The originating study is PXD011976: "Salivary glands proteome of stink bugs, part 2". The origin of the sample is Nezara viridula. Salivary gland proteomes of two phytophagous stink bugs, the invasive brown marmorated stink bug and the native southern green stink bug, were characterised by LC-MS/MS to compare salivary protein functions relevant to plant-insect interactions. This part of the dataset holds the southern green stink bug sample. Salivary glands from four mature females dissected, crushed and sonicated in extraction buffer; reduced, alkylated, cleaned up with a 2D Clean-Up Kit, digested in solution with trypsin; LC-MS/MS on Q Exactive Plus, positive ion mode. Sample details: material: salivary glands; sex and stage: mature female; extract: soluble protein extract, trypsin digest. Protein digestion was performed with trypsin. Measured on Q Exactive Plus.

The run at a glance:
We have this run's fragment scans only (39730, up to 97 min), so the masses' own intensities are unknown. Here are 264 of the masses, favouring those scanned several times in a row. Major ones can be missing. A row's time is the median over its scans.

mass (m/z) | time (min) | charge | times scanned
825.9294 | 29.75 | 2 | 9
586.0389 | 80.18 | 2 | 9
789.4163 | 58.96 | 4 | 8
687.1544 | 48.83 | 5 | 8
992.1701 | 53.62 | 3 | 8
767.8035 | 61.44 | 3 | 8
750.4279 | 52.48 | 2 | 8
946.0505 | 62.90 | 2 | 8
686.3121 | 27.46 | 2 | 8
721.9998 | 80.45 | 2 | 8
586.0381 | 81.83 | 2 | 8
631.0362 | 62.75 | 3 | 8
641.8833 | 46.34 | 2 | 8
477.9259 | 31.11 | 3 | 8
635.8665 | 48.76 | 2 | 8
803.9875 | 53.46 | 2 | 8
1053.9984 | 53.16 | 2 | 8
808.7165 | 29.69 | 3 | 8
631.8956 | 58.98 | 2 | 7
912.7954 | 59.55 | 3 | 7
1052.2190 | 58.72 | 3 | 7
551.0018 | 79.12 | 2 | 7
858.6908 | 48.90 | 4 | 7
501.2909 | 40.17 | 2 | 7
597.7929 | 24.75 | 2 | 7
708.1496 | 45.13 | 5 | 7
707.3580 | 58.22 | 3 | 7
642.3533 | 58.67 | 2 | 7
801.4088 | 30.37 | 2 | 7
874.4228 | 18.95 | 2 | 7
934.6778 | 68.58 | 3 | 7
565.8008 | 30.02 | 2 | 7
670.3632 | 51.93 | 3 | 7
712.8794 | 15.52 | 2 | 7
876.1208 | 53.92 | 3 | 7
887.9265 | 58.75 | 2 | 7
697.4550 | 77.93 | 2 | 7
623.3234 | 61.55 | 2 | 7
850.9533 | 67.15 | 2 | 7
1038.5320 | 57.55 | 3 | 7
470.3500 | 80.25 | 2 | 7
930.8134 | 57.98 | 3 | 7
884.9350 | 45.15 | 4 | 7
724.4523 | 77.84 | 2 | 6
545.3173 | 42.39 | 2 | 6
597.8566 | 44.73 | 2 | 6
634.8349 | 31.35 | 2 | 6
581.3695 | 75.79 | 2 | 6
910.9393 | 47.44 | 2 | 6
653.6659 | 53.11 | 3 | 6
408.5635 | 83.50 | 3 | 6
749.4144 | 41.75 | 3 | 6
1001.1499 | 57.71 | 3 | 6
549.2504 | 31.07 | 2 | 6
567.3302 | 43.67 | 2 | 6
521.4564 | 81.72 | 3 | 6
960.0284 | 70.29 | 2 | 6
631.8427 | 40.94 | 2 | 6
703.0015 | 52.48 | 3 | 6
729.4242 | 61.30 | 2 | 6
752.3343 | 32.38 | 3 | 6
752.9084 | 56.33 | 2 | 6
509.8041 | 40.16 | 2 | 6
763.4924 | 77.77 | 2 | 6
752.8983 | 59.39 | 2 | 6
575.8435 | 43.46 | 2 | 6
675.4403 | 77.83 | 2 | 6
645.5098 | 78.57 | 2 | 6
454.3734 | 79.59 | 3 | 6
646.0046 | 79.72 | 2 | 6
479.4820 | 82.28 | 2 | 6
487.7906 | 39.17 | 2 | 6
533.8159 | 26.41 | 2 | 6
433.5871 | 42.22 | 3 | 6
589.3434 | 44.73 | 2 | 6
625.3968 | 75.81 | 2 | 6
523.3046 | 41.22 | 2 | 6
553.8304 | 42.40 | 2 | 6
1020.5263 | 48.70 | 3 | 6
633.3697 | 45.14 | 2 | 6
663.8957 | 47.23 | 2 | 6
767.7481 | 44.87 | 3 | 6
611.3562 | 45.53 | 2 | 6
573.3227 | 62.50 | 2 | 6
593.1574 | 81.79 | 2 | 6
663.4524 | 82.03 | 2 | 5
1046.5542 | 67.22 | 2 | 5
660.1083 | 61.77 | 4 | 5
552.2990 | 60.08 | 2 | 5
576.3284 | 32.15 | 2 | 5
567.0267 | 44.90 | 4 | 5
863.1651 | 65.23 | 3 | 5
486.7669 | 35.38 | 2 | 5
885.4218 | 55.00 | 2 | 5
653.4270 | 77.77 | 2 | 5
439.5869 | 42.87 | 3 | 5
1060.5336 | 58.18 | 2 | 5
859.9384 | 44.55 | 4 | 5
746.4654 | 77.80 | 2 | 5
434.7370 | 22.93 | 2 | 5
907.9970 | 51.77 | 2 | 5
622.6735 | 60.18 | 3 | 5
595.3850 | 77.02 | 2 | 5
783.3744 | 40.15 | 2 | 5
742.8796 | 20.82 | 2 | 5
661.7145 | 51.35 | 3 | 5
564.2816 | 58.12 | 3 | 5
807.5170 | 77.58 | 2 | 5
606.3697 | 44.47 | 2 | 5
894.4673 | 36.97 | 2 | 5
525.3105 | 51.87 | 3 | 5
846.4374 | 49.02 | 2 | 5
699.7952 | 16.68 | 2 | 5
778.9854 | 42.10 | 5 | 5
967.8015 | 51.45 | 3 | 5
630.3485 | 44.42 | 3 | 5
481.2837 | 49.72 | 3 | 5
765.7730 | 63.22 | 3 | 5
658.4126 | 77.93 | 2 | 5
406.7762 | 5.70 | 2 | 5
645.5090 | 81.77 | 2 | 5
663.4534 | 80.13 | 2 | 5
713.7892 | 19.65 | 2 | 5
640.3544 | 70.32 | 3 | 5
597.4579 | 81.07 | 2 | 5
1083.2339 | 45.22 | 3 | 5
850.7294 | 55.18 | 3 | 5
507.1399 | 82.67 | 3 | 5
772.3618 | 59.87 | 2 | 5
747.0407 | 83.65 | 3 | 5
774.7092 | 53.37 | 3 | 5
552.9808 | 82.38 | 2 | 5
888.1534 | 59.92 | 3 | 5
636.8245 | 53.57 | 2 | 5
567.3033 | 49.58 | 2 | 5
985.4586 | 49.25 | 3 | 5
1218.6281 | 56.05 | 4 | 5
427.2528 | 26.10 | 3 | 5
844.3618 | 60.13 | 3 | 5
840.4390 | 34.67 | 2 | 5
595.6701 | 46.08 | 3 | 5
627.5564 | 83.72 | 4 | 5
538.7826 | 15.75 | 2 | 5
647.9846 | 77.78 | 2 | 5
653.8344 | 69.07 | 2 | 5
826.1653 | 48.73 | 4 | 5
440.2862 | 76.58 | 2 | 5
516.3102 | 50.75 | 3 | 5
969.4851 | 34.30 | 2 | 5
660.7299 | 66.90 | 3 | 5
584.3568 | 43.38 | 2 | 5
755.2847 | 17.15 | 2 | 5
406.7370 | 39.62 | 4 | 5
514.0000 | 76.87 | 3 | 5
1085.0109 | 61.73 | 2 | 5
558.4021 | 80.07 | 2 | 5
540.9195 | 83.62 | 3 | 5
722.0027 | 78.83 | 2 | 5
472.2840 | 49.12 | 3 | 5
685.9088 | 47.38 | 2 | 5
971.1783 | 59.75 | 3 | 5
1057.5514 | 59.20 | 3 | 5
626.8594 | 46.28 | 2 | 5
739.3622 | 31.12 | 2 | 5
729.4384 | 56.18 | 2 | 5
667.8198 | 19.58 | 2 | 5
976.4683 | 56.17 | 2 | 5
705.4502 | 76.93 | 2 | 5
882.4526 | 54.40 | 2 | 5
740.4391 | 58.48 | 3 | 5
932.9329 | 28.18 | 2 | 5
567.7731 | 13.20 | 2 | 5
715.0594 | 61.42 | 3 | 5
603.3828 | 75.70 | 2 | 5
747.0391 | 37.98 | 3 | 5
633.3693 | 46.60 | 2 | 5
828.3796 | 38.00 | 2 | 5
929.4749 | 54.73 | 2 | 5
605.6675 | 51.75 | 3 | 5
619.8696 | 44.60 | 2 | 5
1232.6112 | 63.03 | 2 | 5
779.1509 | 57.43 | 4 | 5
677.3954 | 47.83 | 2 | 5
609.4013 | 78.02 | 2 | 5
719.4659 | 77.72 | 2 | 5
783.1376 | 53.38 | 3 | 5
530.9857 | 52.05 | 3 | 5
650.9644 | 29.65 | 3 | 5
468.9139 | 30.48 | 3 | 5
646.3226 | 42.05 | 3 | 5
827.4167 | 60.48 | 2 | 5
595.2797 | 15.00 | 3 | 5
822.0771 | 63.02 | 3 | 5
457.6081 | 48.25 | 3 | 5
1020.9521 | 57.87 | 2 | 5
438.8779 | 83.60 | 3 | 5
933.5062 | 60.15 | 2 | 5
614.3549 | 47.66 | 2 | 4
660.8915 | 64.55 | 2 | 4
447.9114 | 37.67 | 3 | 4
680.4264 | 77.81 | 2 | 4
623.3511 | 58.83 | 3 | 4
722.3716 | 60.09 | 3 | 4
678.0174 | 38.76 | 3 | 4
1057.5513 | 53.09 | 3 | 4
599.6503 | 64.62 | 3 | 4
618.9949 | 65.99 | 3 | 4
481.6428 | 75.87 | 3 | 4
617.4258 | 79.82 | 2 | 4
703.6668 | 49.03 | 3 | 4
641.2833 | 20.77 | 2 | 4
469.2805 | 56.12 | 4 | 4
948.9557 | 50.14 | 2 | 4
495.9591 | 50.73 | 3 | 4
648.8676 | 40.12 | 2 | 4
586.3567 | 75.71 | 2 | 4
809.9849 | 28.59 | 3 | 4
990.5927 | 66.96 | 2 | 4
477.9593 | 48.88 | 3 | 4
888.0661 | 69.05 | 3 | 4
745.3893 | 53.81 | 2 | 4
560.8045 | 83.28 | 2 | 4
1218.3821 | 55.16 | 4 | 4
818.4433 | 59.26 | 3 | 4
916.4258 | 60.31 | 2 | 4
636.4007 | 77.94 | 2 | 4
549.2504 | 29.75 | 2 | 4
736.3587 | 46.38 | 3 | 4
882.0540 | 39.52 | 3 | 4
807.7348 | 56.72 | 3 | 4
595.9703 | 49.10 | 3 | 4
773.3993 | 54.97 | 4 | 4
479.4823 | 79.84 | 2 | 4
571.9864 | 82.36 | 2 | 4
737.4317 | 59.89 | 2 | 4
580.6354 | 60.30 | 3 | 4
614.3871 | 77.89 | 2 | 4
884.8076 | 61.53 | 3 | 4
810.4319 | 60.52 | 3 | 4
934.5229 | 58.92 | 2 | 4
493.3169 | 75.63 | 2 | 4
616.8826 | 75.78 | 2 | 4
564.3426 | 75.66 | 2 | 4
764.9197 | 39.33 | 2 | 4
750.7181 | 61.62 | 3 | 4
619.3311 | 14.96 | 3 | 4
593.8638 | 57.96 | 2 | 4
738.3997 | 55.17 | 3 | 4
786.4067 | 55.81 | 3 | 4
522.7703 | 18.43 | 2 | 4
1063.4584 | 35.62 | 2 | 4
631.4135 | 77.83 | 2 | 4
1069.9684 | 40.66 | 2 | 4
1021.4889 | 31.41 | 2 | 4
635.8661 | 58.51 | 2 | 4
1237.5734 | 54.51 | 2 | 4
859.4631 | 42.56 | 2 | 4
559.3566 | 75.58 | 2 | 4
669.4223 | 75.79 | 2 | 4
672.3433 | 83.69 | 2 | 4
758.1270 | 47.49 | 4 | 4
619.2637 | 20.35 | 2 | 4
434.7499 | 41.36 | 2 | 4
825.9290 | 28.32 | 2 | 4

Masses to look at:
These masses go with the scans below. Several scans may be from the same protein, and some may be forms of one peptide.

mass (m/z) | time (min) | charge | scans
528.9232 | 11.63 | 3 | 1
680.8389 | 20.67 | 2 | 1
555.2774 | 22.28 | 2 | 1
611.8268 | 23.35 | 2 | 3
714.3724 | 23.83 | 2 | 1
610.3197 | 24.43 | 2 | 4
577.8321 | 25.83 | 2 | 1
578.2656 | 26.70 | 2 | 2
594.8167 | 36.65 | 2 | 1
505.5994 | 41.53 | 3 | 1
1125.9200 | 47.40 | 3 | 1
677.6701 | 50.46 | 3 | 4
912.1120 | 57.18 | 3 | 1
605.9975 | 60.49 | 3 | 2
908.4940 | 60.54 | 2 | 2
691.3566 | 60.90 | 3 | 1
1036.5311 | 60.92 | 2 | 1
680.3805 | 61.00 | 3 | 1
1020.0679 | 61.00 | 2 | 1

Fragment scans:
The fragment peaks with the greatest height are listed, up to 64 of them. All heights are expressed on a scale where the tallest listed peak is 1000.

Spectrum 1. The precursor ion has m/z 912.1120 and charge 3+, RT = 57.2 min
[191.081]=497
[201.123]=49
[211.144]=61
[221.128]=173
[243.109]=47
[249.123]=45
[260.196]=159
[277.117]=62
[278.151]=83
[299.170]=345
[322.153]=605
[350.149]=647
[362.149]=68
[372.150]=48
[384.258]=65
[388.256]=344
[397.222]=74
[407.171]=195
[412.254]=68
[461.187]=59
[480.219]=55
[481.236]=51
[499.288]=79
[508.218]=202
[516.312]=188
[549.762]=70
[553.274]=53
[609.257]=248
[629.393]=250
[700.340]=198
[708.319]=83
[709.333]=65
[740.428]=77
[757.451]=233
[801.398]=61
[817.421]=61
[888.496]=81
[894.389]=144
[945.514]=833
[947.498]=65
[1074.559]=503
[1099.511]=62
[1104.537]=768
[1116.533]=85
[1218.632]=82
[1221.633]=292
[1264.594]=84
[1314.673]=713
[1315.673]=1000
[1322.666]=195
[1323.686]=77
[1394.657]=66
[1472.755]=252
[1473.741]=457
Leading candidate: LANLYNQETSFMTFEGMQLQGALK 99%
From: NTF2-related export protein (NEZAVI_LOCUS13754, A0A9P0HPN8)
Matched peaks: 945.514 (y9), 1074.559 (y10), 299.170 (b3), 388.256 (y4), 1221.633 (y11), 629.393 (y6), 757.451 (y7), 1322.666 (y12), 516.312 (y5), 260.196 (y2), 1116.533 (b10-H2O), 888.496 (y8), 499.288 (y5-NH3), 740.428 (y7-NH3), 412.254 (b4), 384.258 (a4), 817.421 (b7), 372.150 (int. NQE)
Further peaks fit a co-eluting peptide: YWGTPIPLWVSEDMK (2+, m/z 911.45): 278.151 (y2), 350.149 (b2), 407.171 (b3), 508.218 (b4), 609.257 (y5), 708.319 (y6), 1104.537 (y9), 1314.673 (y11)

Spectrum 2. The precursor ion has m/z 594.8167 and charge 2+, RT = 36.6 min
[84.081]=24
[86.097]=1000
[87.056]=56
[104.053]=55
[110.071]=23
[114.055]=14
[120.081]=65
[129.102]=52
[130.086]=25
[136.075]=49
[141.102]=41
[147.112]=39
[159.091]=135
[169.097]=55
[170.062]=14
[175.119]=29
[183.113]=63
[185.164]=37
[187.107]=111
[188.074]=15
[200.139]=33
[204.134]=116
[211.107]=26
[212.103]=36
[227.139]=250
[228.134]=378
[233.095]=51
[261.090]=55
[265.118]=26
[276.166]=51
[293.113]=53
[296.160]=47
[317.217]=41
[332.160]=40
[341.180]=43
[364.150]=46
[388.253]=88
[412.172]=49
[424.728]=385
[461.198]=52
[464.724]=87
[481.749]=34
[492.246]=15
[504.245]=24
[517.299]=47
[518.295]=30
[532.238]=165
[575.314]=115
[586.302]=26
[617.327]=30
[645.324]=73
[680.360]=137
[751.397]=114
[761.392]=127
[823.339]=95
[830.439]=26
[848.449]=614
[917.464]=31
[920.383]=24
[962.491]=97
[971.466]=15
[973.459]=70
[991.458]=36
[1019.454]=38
Leading candidate: (+42.01)-ALNPAYEAIGK 99%
From: NTF2-related export protein (NEZAVI_LOCUS13754, A0A9P0HPN8)
Matched peaks: 86.097 (immonium L/I), 848.449 (y8), 424.728 (y8++), 228.134 (int. LN), 227.139 (b2), 532.238 (int. PAYEA), 680.360 (y6), 204.134 (y2), 751.397 (y7), 187.107 (y2-NH3), 962.491 (y9), 388.253 (y4), 645.324 (int. PAYEAI), 87.056 (immonium N), 169.097 (int. PA), 293.113 (int. YE), 461.198 (int. PAYE), 129.102 (y1-H2O), 136.075 (immonium Y), 517.299 (y5), 364.150 (int. AYE), 341.180 (b3), 141.102 (int. PA-CO), 317.217 (y3), 332.160 (int. PAY), 147.112 (y1), 212.103 (int. NP), 481.749 (y9++), 200.139 (int. LN-CO), 265.118 (int. YE-CO), 586.302 (precursor-NH3++), 830.439 (y8-H2O), 130.086 (y1-NH3), 84.081 (immonium K-NH3), 492.246 (b5-NH3), 114.055 (b1)

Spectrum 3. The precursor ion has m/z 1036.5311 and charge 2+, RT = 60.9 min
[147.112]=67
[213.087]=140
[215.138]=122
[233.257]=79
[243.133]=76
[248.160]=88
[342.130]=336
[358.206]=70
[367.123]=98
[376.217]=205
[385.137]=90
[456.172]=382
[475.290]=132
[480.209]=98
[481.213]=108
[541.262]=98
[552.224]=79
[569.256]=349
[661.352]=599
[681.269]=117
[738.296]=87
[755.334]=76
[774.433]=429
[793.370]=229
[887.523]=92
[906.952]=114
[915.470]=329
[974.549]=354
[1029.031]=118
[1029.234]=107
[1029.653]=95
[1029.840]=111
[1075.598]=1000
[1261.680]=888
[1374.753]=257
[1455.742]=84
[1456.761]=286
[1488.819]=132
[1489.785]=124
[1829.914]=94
Leading candidate: ELPDENLWTSILGEVQTK 99%
From: Dynein light intermediate chain (NEZAVI_LOCUS5185, A0A9P0EE34)
Matched peaks: 1075.598 (y10), 1261.680 (y11), 661.352 (y6), 774.433 (y7), 456.172 (int. PDEN), 974.549 (y9), 569.256 (int. PDENL), 342.130 (int. PDE), 915.470 (y16++), 1374.753 (y12), 793.370 (b7-H2O), 376.217 (y3), 213.087 (int. PD), 1488.819 (y13), 475.290 (y4), 215.138 (a2), 681.269 (b6-NH3), 906.952 (y16-NH3++), 1829.914 (y16), 887.523 (y8), 248.160 (y2), 243.133 (b2), 755.334 (int. PDENLW), 358.206 (y3-H2O), 147.112 (y1)

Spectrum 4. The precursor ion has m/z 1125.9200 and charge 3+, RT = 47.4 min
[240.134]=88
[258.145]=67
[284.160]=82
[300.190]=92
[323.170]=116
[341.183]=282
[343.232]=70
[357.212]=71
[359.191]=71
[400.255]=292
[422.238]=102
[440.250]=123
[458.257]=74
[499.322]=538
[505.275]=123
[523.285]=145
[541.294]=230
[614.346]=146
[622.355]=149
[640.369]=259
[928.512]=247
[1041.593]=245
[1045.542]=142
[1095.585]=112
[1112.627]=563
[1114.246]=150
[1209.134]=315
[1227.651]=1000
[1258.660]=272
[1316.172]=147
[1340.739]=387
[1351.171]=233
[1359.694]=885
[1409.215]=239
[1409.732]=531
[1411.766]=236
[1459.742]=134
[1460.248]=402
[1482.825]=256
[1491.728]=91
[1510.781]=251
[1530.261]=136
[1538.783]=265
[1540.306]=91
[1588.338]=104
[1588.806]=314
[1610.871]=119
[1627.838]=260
Leading candidate: no peptide assigned

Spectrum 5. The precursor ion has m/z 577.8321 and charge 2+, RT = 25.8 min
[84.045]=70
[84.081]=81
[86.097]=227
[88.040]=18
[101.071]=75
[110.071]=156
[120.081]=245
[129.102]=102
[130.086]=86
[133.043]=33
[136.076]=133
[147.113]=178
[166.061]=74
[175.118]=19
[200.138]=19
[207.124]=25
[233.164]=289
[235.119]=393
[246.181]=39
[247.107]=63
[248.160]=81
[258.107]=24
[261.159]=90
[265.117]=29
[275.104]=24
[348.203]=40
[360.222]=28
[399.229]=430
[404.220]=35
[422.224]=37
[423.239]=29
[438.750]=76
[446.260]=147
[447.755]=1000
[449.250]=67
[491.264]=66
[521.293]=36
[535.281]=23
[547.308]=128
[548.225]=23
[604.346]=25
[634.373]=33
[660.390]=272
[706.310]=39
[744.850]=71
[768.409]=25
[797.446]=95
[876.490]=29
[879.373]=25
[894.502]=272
Leading candidate: LFPHITPTTK 99%
From: Asparagine synthetase [glutamine-hydrolyzing] (NEZAVI_LOCUS5602, A0A9P0EAP7)
Matched peaks: 447.755 (y8++), 399.229 (y7++), 235.119 (int. PH), 233.164 (a2), 894.502 (y8), 660.390 (y6), 120.081 (immonium F), 86.097 (immonium L/I), 147.113 (y1), 110.071 (immonium H), 446.260 (y4), 547.308 (y5), 129.102 (y1-H2O), 797.446 (y7), 261.159 (b2), 130.086 (y1-NH3), 84.081 (immonium K-NH3), 248.160 (y2), 438.750 (y8-H2O++), 449.250 (int. PHIT), 348.203 (int. PHI), 521.293 (y9++), 876.490 (y8-H2O), 207.124 (int. PH-CO)

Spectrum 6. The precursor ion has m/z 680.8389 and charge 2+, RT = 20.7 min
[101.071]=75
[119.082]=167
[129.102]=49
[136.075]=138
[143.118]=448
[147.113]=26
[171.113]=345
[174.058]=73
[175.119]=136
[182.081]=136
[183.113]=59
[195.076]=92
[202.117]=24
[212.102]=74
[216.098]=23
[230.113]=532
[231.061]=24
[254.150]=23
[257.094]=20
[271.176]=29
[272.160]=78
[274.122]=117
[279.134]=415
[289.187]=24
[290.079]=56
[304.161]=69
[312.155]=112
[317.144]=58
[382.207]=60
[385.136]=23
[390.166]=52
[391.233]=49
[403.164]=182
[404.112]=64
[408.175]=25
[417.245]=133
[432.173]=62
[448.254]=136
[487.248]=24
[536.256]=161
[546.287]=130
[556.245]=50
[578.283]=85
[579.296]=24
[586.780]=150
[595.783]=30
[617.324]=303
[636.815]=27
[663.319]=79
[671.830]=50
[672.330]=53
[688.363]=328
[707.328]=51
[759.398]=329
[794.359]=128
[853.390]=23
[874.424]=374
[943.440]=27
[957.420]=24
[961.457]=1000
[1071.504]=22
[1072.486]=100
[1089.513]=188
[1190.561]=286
Leading candidate: AVTQSDAAAELER 99%
From: Dynein light intermediate chain (NEZAVI_LOCUS5185, A0A9P0EE34)
Matched peaks: 961.457 (y9), 230.113 (int. TQ), 143.118 (a2), 874.424 (y8), 171.113 (b2), 759.398 (y7), 688.363 (y6), 617.324 (y5), 1190.561 (y11), 1089.513 (y10), 536.256 (y10-H2O++), 586.780 (y11-H2O++), 175.119 (y1), 417.245 (y3), 546.287 (y4), 1072.486 (y10-NH3), 272.160 (b3), 101.071 (immonium Q), 212.102 (int. TQ-H2O), 304.161 (y2), 432.173 (int. TQSD), 382.207 (b4-H2O), 317.144 (int. TQS), 672.330 (precursor-NH3++), 671.830 (precursor-H2O++), 595.783 (y11++), 943.440 (y9-H2O), 487.248 (b5), 202.117 (int. TQ-CO), 216.098 (int. QS), 254.150 (b3-H2O), 1071.504 (y10-H2O)

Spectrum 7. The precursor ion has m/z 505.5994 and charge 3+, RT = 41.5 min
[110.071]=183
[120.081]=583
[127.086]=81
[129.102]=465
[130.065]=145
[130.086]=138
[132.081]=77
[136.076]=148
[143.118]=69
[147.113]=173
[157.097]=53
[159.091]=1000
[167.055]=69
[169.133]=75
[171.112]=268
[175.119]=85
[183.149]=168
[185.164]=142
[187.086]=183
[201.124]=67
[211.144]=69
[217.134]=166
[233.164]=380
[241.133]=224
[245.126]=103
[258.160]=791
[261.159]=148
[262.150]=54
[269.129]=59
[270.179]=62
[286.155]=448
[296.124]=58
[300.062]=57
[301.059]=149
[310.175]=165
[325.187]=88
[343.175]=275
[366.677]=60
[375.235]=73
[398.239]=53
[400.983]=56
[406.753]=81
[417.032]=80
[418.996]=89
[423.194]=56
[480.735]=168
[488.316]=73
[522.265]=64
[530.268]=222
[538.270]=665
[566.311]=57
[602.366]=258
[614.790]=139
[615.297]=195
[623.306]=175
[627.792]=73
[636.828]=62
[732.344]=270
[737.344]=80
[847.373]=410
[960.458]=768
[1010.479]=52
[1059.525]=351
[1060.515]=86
Leading candidate: LGVWVLDGHPMYK 99%
From: Dynein light intermediate chain (NEZAVI_LOCUS5185, A0A9P0EE34)
Matched peaks: 159.091 (immonium W), 258.160 (int. VW-CO), 960.458 (y8), 538.270 (y4), 129.102 (y1-H2O), 286.155 (int. VW), 847.373 (y7), 1059.525 (y9), 343.175 (int. GVW), 732.344 (y6), 171.112 (b2), 530.268 (y9++), 615.297 (y10-NH3++ isotope), 110.071 (immonium H), 623.306 (y10++), 147.113 (y1), 480.735 (y8++), 310.175 (y2), 136.076 (immonium Y), 614.790 (y10-NH3++), 130.086 (y1-NH3), 143.118 (a2), 270.179 (b3), 366.677 (y6++), 423.194 (int. LDGH), 157.097 (int. GV)

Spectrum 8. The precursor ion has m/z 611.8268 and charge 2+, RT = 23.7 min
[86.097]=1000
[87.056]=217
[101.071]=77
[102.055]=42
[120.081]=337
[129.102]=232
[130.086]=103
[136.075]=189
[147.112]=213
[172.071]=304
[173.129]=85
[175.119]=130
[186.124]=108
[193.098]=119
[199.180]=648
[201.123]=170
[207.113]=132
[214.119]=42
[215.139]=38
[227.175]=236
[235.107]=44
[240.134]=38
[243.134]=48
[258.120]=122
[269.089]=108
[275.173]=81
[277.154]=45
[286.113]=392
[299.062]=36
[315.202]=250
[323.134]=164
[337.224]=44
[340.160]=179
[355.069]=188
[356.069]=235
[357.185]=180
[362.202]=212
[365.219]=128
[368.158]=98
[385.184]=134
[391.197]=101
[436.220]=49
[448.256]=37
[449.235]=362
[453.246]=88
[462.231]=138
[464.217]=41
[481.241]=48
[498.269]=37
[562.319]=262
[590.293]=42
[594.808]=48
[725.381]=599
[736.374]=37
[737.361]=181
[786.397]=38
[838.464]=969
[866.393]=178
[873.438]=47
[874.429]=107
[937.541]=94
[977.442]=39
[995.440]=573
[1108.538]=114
Leading candidate: GNNVLYISSQK 99%
From: U6 snRNA-associated Sm-like protein LSm6 (NEZAVI_LOCUS1178, A0A9P0E4C8)
Matched peaks: 86.097 (immonium L/I), 838.464 (y7), 725.381 (y6), 286.113 (b3), 449.235 (y4), 172.071 (b2), 562.319 (y5), 129.102 (y1-H2O), 87.056 (immonium N), 147.112 (y1), 362.202 (y3), 136.075 (immonium Y), 357.185 (a4), 201.123 (int. IS), 385.184 (b4), 258.120 (a3), 186.124 (int. NV-CO), 269.089 (b3-NH3), 130.086 (y1-NH3), 368.158 (b4-NH3), 937.541 (y8), 173.129 (int. IS-CO), 275.173 (y2), 101.071 (immonium Q), 481.241 (b5-NH3), 277.154 (int. LY), 214.119 (int. NV), 498.269 (b5)

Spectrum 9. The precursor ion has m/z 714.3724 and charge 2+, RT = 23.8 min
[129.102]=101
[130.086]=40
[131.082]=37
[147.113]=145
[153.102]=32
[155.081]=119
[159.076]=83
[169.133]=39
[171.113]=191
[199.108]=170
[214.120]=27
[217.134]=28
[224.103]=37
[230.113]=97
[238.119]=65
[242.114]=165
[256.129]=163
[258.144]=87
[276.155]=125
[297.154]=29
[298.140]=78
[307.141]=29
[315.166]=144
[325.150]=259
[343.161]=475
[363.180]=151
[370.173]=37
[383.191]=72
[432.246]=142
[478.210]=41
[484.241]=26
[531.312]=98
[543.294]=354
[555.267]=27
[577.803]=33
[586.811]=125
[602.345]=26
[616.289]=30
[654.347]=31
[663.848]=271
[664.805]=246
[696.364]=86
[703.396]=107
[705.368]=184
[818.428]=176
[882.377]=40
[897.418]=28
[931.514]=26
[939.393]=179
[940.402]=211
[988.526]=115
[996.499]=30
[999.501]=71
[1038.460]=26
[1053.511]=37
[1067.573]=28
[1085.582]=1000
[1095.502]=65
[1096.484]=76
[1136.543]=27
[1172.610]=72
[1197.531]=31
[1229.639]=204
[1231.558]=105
Leading candidate: TPGSPGIDTAVGVEK 99%
From: Dynein light intermediate chain (NEZAVI_LOCUS5185, A0A9P0EE34)
Matched peaks: 1085.582 (y11), 343.161 (b4), 543.294 (y11++), 663.848 (y14++), 325.150 (b4-H2O), 1229.639 (y13), 171.113 (a2), 705.368 (precursor-H2O++), 818.428 (y8), 199.108 (b2), 242.114 (int. PGS), 256.129 (b3), 147.113 (y1), 315.166 (a4), 432.246 (y4), 586.811 (y12++), 276.155 (y2), 155.081 (int. PG), 988.526 (y10), 703.396 (y7), 129.102 (y1-H2O), 531.312 (y5), 258.144 (y2-H2O), 383.191 (int. PGID), 1172.610 (y12), 238.119 (b3-H2O), 130.086 (y1-NH3), 1053.511 (b12), 224.103 (int. PGS-H2O), 577.803 (y12-H2O++), 996.499 (b11), 1067.573 (y11-H2O), 484.241 (int. PGIDT), 602.345 (y6), 931.514 (y9)

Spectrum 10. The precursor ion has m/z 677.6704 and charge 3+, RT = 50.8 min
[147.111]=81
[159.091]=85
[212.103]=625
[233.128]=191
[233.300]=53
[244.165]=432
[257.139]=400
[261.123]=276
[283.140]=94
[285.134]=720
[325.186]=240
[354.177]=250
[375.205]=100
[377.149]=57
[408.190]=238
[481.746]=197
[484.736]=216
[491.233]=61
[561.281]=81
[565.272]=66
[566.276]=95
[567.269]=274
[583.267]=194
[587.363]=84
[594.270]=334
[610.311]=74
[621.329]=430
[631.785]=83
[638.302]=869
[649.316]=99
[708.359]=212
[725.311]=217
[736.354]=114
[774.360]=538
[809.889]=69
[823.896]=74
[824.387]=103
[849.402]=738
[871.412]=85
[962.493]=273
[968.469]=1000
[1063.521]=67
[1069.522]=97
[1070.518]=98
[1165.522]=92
Leading candidate: HFPGQAPNLTPYFWMPK 99%
From: Asparagine synthetase [glutamine-hydrolyzing] (NEZAVI_LOCUS5602, A0A9P0EAP7)
Matched peaks: 968.469 (y7), 638.302 (b6), 849.402 (b8), 285.134 (b2), 212.103 (int. PN), 244.165 (y2), 257.139 (a2), 594.270 (int. PYFW), 261.123 (int. PY), 567.269 (b5), 962.493 (b9), 354.177 (int. PGQA), 325.186 (int. PNL), 408.190 (int. PYF), 725.311 (int. PYFWM), 484.736 (y7++), 708.359 (y5), 481.746 (b9++), 233.128 (int. PY-CO), 375.205 (y3), 1070.518 (y8 isotope), 1069.522 (y8), 283.140 (int. PGQ), 871.412 (y6), 159.091 (immonium W), 147.111 (y1), 561.281 (y4), 610.311 (a6), 1063.521 (b10), 565.272 (int. PGQAPN)

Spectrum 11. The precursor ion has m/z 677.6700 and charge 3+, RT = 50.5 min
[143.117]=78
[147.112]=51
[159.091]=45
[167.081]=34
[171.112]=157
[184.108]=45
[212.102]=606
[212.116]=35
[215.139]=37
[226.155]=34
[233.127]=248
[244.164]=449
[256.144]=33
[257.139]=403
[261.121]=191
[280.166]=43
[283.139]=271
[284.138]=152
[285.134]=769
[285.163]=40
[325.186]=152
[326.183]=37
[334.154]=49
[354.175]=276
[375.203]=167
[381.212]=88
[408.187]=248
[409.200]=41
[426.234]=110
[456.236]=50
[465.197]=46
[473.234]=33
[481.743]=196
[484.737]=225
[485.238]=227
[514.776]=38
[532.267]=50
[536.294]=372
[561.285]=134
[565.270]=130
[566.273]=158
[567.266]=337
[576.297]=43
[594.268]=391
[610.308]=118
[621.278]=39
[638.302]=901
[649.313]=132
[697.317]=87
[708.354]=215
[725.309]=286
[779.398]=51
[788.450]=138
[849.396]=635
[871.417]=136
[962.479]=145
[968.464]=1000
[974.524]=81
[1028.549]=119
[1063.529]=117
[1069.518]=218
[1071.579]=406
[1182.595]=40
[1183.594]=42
Same precursor as scan 10 and at about the same time. The peaks in common include that scan's y2, y3, y4, y5, y6, y7, y7++ and y8.
Leading candidate: HFPGQAPNLTPYFWMPK 99%
From: Asparagine synthetase [glutamine-hydrolyzing] (NEZAVI_LOCUS5602, A0A9P0EAP7)
Matched peaks: 968.464 (y7), 638.302 (b6), 285.134 (b2), 849.396 (b8), 212.102 (int. PN), 244.164 (y2), 257.139 (a2), 594.268 (int. PYFW), 567.266 (b5), 725.309 (int. PYFWM), 354.175 (int. PGQA), 283.139 (int. PGQ), 233.127 (int. PY-CO), 408.187 (int. PYF), 485.238 (y7++ isotope), 484.737 (y7++), 1069.518 (y8), 708.354 (y5), 481.743 (b9++), 261.121 (int. PY), 375.203 (y3), 325.186 (int. PNL), 284.138 (b5++), 962.479 (b9), 871.417 (y6), 561.285 (y4), 565.270 (int. PGQAPN), 610.308 (a6), 1063.529 (b10), 426.234 (int. PNLT), 147.112 (y1), 532.267 (b10++), 334.154 (int. FW), 465.197 (int. FWM), 159.091 (immonium W), 184.108 (int. PN-CO), 1183.594 (y9 isotope), 1182.595 (y9), 621.278 (b6-NH3), 215.139 (int. LT), 226.155 (y2-H2O), 473.234 (b9-NH3++)

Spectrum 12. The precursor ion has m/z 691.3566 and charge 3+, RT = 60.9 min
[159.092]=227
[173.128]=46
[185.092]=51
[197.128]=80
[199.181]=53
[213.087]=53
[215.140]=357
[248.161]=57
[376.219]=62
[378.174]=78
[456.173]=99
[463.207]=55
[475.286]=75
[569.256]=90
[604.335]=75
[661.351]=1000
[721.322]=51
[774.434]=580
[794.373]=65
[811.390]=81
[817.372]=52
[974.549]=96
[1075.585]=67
The same neutral mass as scan 3, in a different charge state and at about the same time. The peaks in common include scan 3's y2, y3, y4, y6, y7, y9 and y10.
Leading candidate: ELPDENLWTSILGEVQTK 99%
From: Dynein light intermediate chain (NEZAVI_LOCUS5185, A0A9P0EE34)
Matched peaks: 661.351 (y6), 774.434 (y7), 215.140 (a2), 159.092 (immonium W), 456.173 (int. PDEN), 974.549 (y9), 569.256 (int. PDENL), 811.390 (b7), 475.286 (y4), 604.335 (y5), 1075.585 (y10), 376.219 (y3), 248.161 (y2), 213.087 (int. PD), 185.092 (int. PD-CO)

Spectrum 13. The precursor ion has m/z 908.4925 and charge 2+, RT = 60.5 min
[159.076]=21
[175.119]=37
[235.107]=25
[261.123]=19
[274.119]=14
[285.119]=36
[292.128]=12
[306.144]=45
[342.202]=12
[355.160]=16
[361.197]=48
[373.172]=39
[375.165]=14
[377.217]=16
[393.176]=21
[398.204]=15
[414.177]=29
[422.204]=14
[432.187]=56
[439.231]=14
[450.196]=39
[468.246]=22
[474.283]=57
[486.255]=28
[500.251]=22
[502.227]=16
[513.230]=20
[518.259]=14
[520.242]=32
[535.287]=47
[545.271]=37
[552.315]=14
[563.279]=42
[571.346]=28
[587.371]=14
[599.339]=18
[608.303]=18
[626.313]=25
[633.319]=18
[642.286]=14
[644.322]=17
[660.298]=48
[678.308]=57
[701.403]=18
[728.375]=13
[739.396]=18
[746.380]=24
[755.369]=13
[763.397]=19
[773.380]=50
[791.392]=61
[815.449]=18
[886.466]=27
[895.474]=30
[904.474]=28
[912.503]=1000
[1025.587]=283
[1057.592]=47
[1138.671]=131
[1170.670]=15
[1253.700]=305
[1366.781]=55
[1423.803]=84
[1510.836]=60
Leading candidate: SAFSGIDLLPNNILWR 99%
From: Asparagine synthetase [glutamine-hydrolyzing] (NEZAVI_LOCUS5602, A0A9P0EAP7)
Matched peaks: 912.503 (y7), 1253.700 (y10), 1025.587 (y8), 1138.671 (y9), 1423.803 (y12), 791.392 (b8), 1510.836 (y13), 678.308 (b7), 474.283 (y3), 432.187 (b5-H2O), 1366.781 (y11), 773.380 (b8-H2O), 361.197 (y2), 660.298 (b7-H2O), 535.287 (a6), 306.144 (b3), 563.279 (b6), 450.196 (b5), 373.172 (int. SGID), 545.271 (b6-H2O), 175.119 (y1), 895.474 (y7-NH3), 904.474 (b9), 886.466 (b9-H2O), 235.107 (int. FS), 159.076 (b2), 393.176 (b4), 763.397 (a8), 701.403 (y5), 815.449 (y6), 552.315 (int. PNNIL), 587.371 (y4), 375.165 (b4-H2O), 274.119 (int. FSG-H2O), 422.204 (a5), 439.231 (int. LPNN), 292.128 (int. FSG), 342.202 (int. IDL)

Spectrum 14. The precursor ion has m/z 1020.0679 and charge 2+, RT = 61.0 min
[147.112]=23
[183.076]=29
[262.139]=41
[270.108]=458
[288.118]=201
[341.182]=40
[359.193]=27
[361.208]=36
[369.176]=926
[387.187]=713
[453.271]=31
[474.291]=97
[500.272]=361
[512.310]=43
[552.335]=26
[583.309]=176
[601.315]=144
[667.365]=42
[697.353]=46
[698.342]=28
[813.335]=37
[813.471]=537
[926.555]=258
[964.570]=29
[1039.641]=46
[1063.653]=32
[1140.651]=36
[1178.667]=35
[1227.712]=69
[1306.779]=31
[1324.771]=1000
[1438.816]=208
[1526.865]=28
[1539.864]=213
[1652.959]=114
Leading candidate: (+42.01)-SASVITNPSTILPLELVDK 99%
From: U6 snRNA-associated Sm-like protein LSm5 (LSM5, A0A9P0H4X9)
Matched peaks: 1324.771 (y12), 369.176 (b4-H2O), 387.187 (b4), 813.471 (y7), 270.108 (b3-H2O), 500.272 (b5), 926.555 (y8), 1539.864 (y14), 1438.816 (y13), 288.118 (b3), 583.309 (b6-H2O), 601.315 (b6), 1652.959 (y15), 474.291 (y4), 1227.712 (y11), 697.353 (b7-H2O), 1039.641 (y9), 512.310 (int. PSTIL), 667.365 (int. PLELVD), 262.139 (y2), 361.208 (y3), 453.271 (int. LPLE), 183.076 (b2-H2O), 698.342 (b7-NH3), 359.193 (a4), 552.335 (int. PLELV), 147.112 (y1)

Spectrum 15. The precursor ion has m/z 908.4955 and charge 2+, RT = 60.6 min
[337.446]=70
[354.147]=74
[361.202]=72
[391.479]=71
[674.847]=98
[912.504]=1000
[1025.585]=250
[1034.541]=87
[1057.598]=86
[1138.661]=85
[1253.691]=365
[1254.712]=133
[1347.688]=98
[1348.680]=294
Same precursor as scan 13 and at about the same time. Recurring here: that scan's y2, y7, y8, y9 and y10.
Leading candidate: SAFSGIDLLPNNILWR 90%
From: Asparagine synthetase [glutamine-hydrolyzing] (NEZAVI_LOCUS5602, A0A9P0EAP7)
Matched peaks: 912.504 (y7), 1253.691 (y10), 1025.585 (y8), 1138.661 (y9), 361.202 (y2)

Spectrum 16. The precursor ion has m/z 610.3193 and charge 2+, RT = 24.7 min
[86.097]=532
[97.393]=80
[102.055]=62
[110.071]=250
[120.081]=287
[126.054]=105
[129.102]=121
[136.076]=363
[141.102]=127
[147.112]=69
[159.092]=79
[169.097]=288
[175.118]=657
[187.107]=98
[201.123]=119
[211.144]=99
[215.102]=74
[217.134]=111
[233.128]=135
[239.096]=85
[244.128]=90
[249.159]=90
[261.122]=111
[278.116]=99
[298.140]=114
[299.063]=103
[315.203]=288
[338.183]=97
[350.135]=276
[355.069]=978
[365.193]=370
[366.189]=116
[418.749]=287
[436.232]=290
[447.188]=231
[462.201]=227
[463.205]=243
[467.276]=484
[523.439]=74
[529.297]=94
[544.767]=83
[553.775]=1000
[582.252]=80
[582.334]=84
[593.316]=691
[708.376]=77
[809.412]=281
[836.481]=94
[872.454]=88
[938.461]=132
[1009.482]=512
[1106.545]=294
Leading candidate: IPAETLQEYR 99%
From: Dynein light intermediate chain (NEZAVI_LOCUS5185, A0A9P0EE34)
Matched peaks: 553.775 (y9++), 175.118 (y1), 86.097 (immonium L/I), 1009.482 (y8), 136.076 (immonium Y), 1106.545 (y9), 809.412 (y6), 938.461 (y7), 298.140 (int. PAE), 211.144 (b2), 338.183 (y2), 544.767 (y9-H2O++), 708.376 (y5), 102.055 (immonium E)

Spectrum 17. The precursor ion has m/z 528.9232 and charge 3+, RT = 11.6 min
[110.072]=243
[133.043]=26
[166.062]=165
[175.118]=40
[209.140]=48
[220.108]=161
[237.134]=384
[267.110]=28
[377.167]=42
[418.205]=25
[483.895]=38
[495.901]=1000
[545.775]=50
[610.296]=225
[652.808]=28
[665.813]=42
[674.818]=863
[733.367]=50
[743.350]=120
Leading candidate: VHEENSRPTTVC(+57.02)R 99%
From: BHLH domain-containing protein (NEZAVI_LOCUS11678, A0A9P0HJD3)
Matched peaks: 495.901 (y12+++), 674.818 (y11++), 237.134 (b2), 110.072 (immonium H), 610.296 (y10++), 743.350 (y12++), 733.367 (y6), 545.775 (y9++), 209.140 (a2), 665.813 (y11-H2O++), 175.118 (y1), 267.110 (int. HE), 133.043 (immonium C(cam))

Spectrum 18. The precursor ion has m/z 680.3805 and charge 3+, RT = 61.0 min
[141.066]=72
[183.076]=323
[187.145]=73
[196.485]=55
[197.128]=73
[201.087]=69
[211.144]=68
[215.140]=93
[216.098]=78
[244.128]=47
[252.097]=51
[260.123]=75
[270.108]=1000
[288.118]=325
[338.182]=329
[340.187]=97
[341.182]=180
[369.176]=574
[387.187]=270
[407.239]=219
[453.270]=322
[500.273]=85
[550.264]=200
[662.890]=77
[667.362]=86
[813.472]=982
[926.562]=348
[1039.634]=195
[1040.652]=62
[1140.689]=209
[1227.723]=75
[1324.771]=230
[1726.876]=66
The same neutral mass as scan 14, at another charge and at about the same time. Recurring here: that scan's b3, b4, b5, y7, y8, y9, y11 and y12.
Leading candidate: (+42.01)-SASVITNPSTILPLELVDK 99%
From: U6 snRNA-associated Sm-like protein LSm5 (LSM5, A0A9P0H4X9)
Matched peaks: 270.108 (b3-H2O), 813.472 (y7), 369.176 (b4-H2O), 926.562 (y8), 288.118 (b3), 183.076 (b2-H2O), 453.270 (int. LPLE), 387.187 (b4), 1324.771 (y12), 407.239 (y7++), 1140.689 (y10), 1039.634 (y9), 340.187 (int. PLE), 215.140 (int. IT), 667.362 (int. PLELVD), 500.273 (b5), 216.098 (int. TN), 662.890 (y12++), 1227.723 (y11), 260.123 (a3), 197.128 (int. IT-H2O), 187.145 (int. IT-CO), 201.087 (b2), 211.144 (int. LP), 244.128 (y2-H2O)

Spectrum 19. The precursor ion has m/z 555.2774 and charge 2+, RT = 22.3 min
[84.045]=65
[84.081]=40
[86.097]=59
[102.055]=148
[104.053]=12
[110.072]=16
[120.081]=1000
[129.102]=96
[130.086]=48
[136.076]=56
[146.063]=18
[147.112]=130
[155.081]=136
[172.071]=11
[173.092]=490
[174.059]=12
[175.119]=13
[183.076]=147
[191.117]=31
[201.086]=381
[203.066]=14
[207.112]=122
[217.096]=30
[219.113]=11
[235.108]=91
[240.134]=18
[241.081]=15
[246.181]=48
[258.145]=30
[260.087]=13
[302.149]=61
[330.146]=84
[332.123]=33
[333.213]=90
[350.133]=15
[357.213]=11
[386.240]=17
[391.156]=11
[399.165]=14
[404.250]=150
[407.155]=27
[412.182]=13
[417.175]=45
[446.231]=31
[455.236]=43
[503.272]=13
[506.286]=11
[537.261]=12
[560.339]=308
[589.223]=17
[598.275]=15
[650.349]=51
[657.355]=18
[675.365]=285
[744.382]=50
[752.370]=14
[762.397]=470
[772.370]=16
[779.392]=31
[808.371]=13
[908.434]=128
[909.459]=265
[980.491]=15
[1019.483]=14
Leading candidate: EAFSDGVASVK 99%
From: Asparagine synthetase [glutamine-hydrolyzing] (NEZAVI_LOCUS5602, A0A9P0EAP7)
Matched peaks: 120.081 (immonium F), 173.092 (a2), 762.397 (y8), 201.086 (b2), 560.339 (y6), 675.365 (y7), 909.459 (y9), 404.250 (y4), 102.055 (a1), 183.076 (b2-H2O), 147.112 (y1), 207.112 (int. FS-CO), 129.102 (y1-H2O), 235.108 (int. FS), 333.213 (y3), 330.146 (b3-H2O), 84.045 (immonium E-H2O), 744.382 (y8-H2O), 246.181 (y2), 130.086 (y1-NH3), 417.175 (b4-H2O), 455.236 (y9++), 84.081 (immonium K-NH3), 332.123 (int. FSD-H2O), 191.117 (int. AF-CO), 446.231 (y9-H2O++), 217.096 (int. FS-H2O), 258.145 (int. VAS), 407.155 (int. FSDG), 657.355 (y7-H2O), 240.134 (int. VAS-H2O), 589.223 (b6-H2O), 386.240 (y4-H2O), 350.133 (int. FSD), 203.066 (int. SD), 260.087 (int. SDG), 219.113 (int. AF), 357.213 (int. VASV)

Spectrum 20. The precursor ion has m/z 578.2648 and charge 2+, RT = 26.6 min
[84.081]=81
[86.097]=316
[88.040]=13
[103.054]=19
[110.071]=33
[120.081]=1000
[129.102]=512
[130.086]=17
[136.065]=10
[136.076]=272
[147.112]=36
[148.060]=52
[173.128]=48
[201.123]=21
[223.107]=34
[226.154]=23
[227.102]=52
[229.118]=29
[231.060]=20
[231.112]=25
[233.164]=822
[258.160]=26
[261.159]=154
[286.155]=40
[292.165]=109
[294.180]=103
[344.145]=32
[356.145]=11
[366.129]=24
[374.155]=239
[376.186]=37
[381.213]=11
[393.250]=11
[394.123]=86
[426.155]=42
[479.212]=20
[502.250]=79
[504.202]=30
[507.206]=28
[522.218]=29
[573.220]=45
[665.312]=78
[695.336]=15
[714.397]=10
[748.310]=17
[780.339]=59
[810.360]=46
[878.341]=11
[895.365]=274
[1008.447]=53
Leading candidate: FLDDYKPEE 99%
From: Asparagine synthetase [glutamine-hydrolyzing] (NEZAVI_LOCUS5602, A0A9P0EAP7)
Matched peaks: 120.081 (immonium F), 233.164 (a2), 86.097 (immonium L/I), 895.365 (y7), 136.076 (immonium Y), 374.155 (y3), 261.159 (b2), 292.165 (int. YK), 394.123 (int. DDY), 84.081 (immonium K-NH3), 502.250 (y4), 665.312 (y5), 780.339 (y6), 1008.447 (y8), 227.102 (int. PE), 148.060 (y1), 376.186 (b3), 344.145 (int. LDD), 229.118 (int. LD), 522.218 (int. DDYK), 507.206 (int. LDDY), 226.154 (int. KP), 201.123 (int. LD-CO), 231.060 (int. DD), 88.040 (immonium D), 356.145 (y3-H2O), 878.341 (y7-NH3)

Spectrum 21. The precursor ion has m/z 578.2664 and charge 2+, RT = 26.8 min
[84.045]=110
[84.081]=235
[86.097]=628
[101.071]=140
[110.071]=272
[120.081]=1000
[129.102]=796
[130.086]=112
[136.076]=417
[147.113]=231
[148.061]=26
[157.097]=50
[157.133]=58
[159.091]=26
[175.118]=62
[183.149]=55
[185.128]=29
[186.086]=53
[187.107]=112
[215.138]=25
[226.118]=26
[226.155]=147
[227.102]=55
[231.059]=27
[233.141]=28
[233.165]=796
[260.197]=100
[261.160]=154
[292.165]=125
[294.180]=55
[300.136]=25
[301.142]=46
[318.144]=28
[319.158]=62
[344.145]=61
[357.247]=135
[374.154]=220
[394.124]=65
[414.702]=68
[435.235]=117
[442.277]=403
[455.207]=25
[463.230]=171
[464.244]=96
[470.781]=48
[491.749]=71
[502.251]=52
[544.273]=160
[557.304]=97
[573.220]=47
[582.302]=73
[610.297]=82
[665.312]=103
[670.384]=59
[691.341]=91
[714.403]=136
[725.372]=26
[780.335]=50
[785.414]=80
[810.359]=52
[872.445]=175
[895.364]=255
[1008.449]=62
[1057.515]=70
Same precursor as scan 20 and at about the same time. Shared peaks include scan 20's b2, y1, y3, y4, y5, y6 and y7.
Leading candidate: FLDDYKPEE 99%
From: Asparagine synthetase [glutamine-hydrolyzing] (NEZAVI_LOCUS5602, A0A9P0EAP7)
Matched peaks: 120.081 (immonium F), 233.165 (a2), 86.097 (immonium L/I), 136.076 (immonium Y), 895.364 (y7), 84.081 (immonium K-NH3), 374.154 (y3), 261.160 (b2), 226.155 (int. KP), 292.165 (int. YK), 84.045 (immonium E-H2O), 665.312 (y5), 394.124 (int. DDY), 1008.449 (b8), 344.145 (int. LDD), 227.102 (int. PE), 502.251 (y4), 780.335 (y6), 231.059 (int. DD), 148.061 (y1)

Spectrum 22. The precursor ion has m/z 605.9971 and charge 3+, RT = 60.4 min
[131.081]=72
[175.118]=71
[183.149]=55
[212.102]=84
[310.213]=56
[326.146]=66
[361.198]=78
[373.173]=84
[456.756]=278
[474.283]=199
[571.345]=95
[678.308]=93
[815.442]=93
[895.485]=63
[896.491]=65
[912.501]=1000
Same neutral mass as scan 13, at another charge and at about the same time. Shared peaks include that scan's b7, y1, y2, y3, y6 and y7.
Leading candidate: SAFSGIDLLPNNILWR 90%
From: Asparagine synthetase [glutamine-hydrolyzing] (NEZAVI_LOCUS5602, A0A9P0EAP7)
Matched peaks: 912.501 (y7), 456.756 (y7++), 474.283 (y3), 678.308 (b7), 815.442 (y6), 373.173 (int. SGID), 212.102 (int. PN), 361.198 (y2), 131.081 (a2), 175.118 (y1), 326.146 (int. PNN), 896.491 (y7-NH3 isotope), 895.485 (y7-NH3)

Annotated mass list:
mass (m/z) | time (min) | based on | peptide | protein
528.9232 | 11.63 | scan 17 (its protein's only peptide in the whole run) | VHEENSRPTTVC(+57.02)R | BHLH domain-containing protein (A0A9P0HJD3) (rests on one peptide)
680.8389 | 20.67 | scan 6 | AVTQSDAAAELER | Dynein light intermediate chain (A0A9P0EE34)
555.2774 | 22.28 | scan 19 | EAFSDGVASVK | Asparagine synthetase [glutamine-hydrolyzing] (A0A9P0EAP7)
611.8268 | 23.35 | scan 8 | GNNVLYISSQK | U6 snRNA-associated Sm-like protein LSm6 (A0A9P0E4C8)
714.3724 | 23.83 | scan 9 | TPGSPGIDTAVGVEK | Dynein light intermediate chain (A0A9P0EE34)
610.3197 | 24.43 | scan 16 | IPAETLQEYR | Dynein light intermediate chain (A0A9P0EE34)
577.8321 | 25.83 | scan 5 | LFPHITPTTK | Asparagine synthetase [glutamine-hydrolyzing] (A0A9P0EAP7)
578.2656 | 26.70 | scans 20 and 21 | FLDDYKPEE | Asparagine synthetase [glutamine-hydrolyzing] (A0A9P0EAP7)
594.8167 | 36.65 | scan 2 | (+42.01)-ALNPAYEAIGK | NTF2-related export protein (A0A9P0HPN8)
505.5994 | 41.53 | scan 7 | LGVWVLDGHPMYK | Dynein light intermediate chain (A0A9P0EE34)
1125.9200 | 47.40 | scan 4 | unassigned | -
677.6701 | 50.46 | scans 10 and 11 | HFPGQAPNLTPYFWMPK | Asparagine synthetase [glutamine-hydrolyzing] (A0A9P0EAP7)
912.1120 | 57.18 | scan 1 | LANLYNQETSFMTFEGMQLQGALK | NTF2-related export protein (A0A9P0HPN8)
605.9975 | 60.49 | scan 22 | SAFSGIDLLPNNILWR | Asparagine synthetase [glutamine-hydrolyzing] (A0A9P0EAP7)
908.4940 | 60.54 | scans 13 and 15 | SAFSGIDLLPNNILWR | Asparagine synthetase [glutamine-hydrolyzing] (A0A9P0EAP7)
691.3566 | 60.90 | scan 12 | ELPDENLWTSILGEVQTK | Dynein light intermediate chain (A0A9P0EE34)
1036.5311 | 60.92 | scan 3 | ELPDENLWTSILGEVQTK | Dynein light intermediate chain (A0A9P0EE34)
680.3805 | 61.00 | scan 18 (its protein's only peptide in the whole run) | (+42.01)-SASVITNPSTILPLELVDK | LSM5 (rests on one peptide)
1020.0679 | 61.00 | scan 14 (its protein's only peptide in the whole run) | (+42.01)-SASVITNPSTILPLELVDK | LSM5 (rests on one peptide)

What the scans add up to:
- Scans 1 and 2: 2 peptides of NTF2-related export protein (NEZAVI_LOCUS13754, A0A9P0HPN8). These scans cover residues 2-12 and 31-54 of its 130 residues.
- Scans 3, 6, 7, 9, 12 and 16: 5 peptides of Dynein light intermediate chain (NEZAVI_LOCUS5185, A0A9P0EE34). These scans cover residues 14-31, 89-101, 150-159 and 424-451 of its 472 residues.
- Scans 5, 10, 11, 13, 15, 19, 20, 21 and 22: 5 peptides of Asparagine synthetase [glutamine-hydrolyzing] (NEZAVI_LOCUS5602, A0A9P0EAP7). These scans cover residues 455-470, 473-483, 509-518, 530-546 and 557-565 of its 565 residues.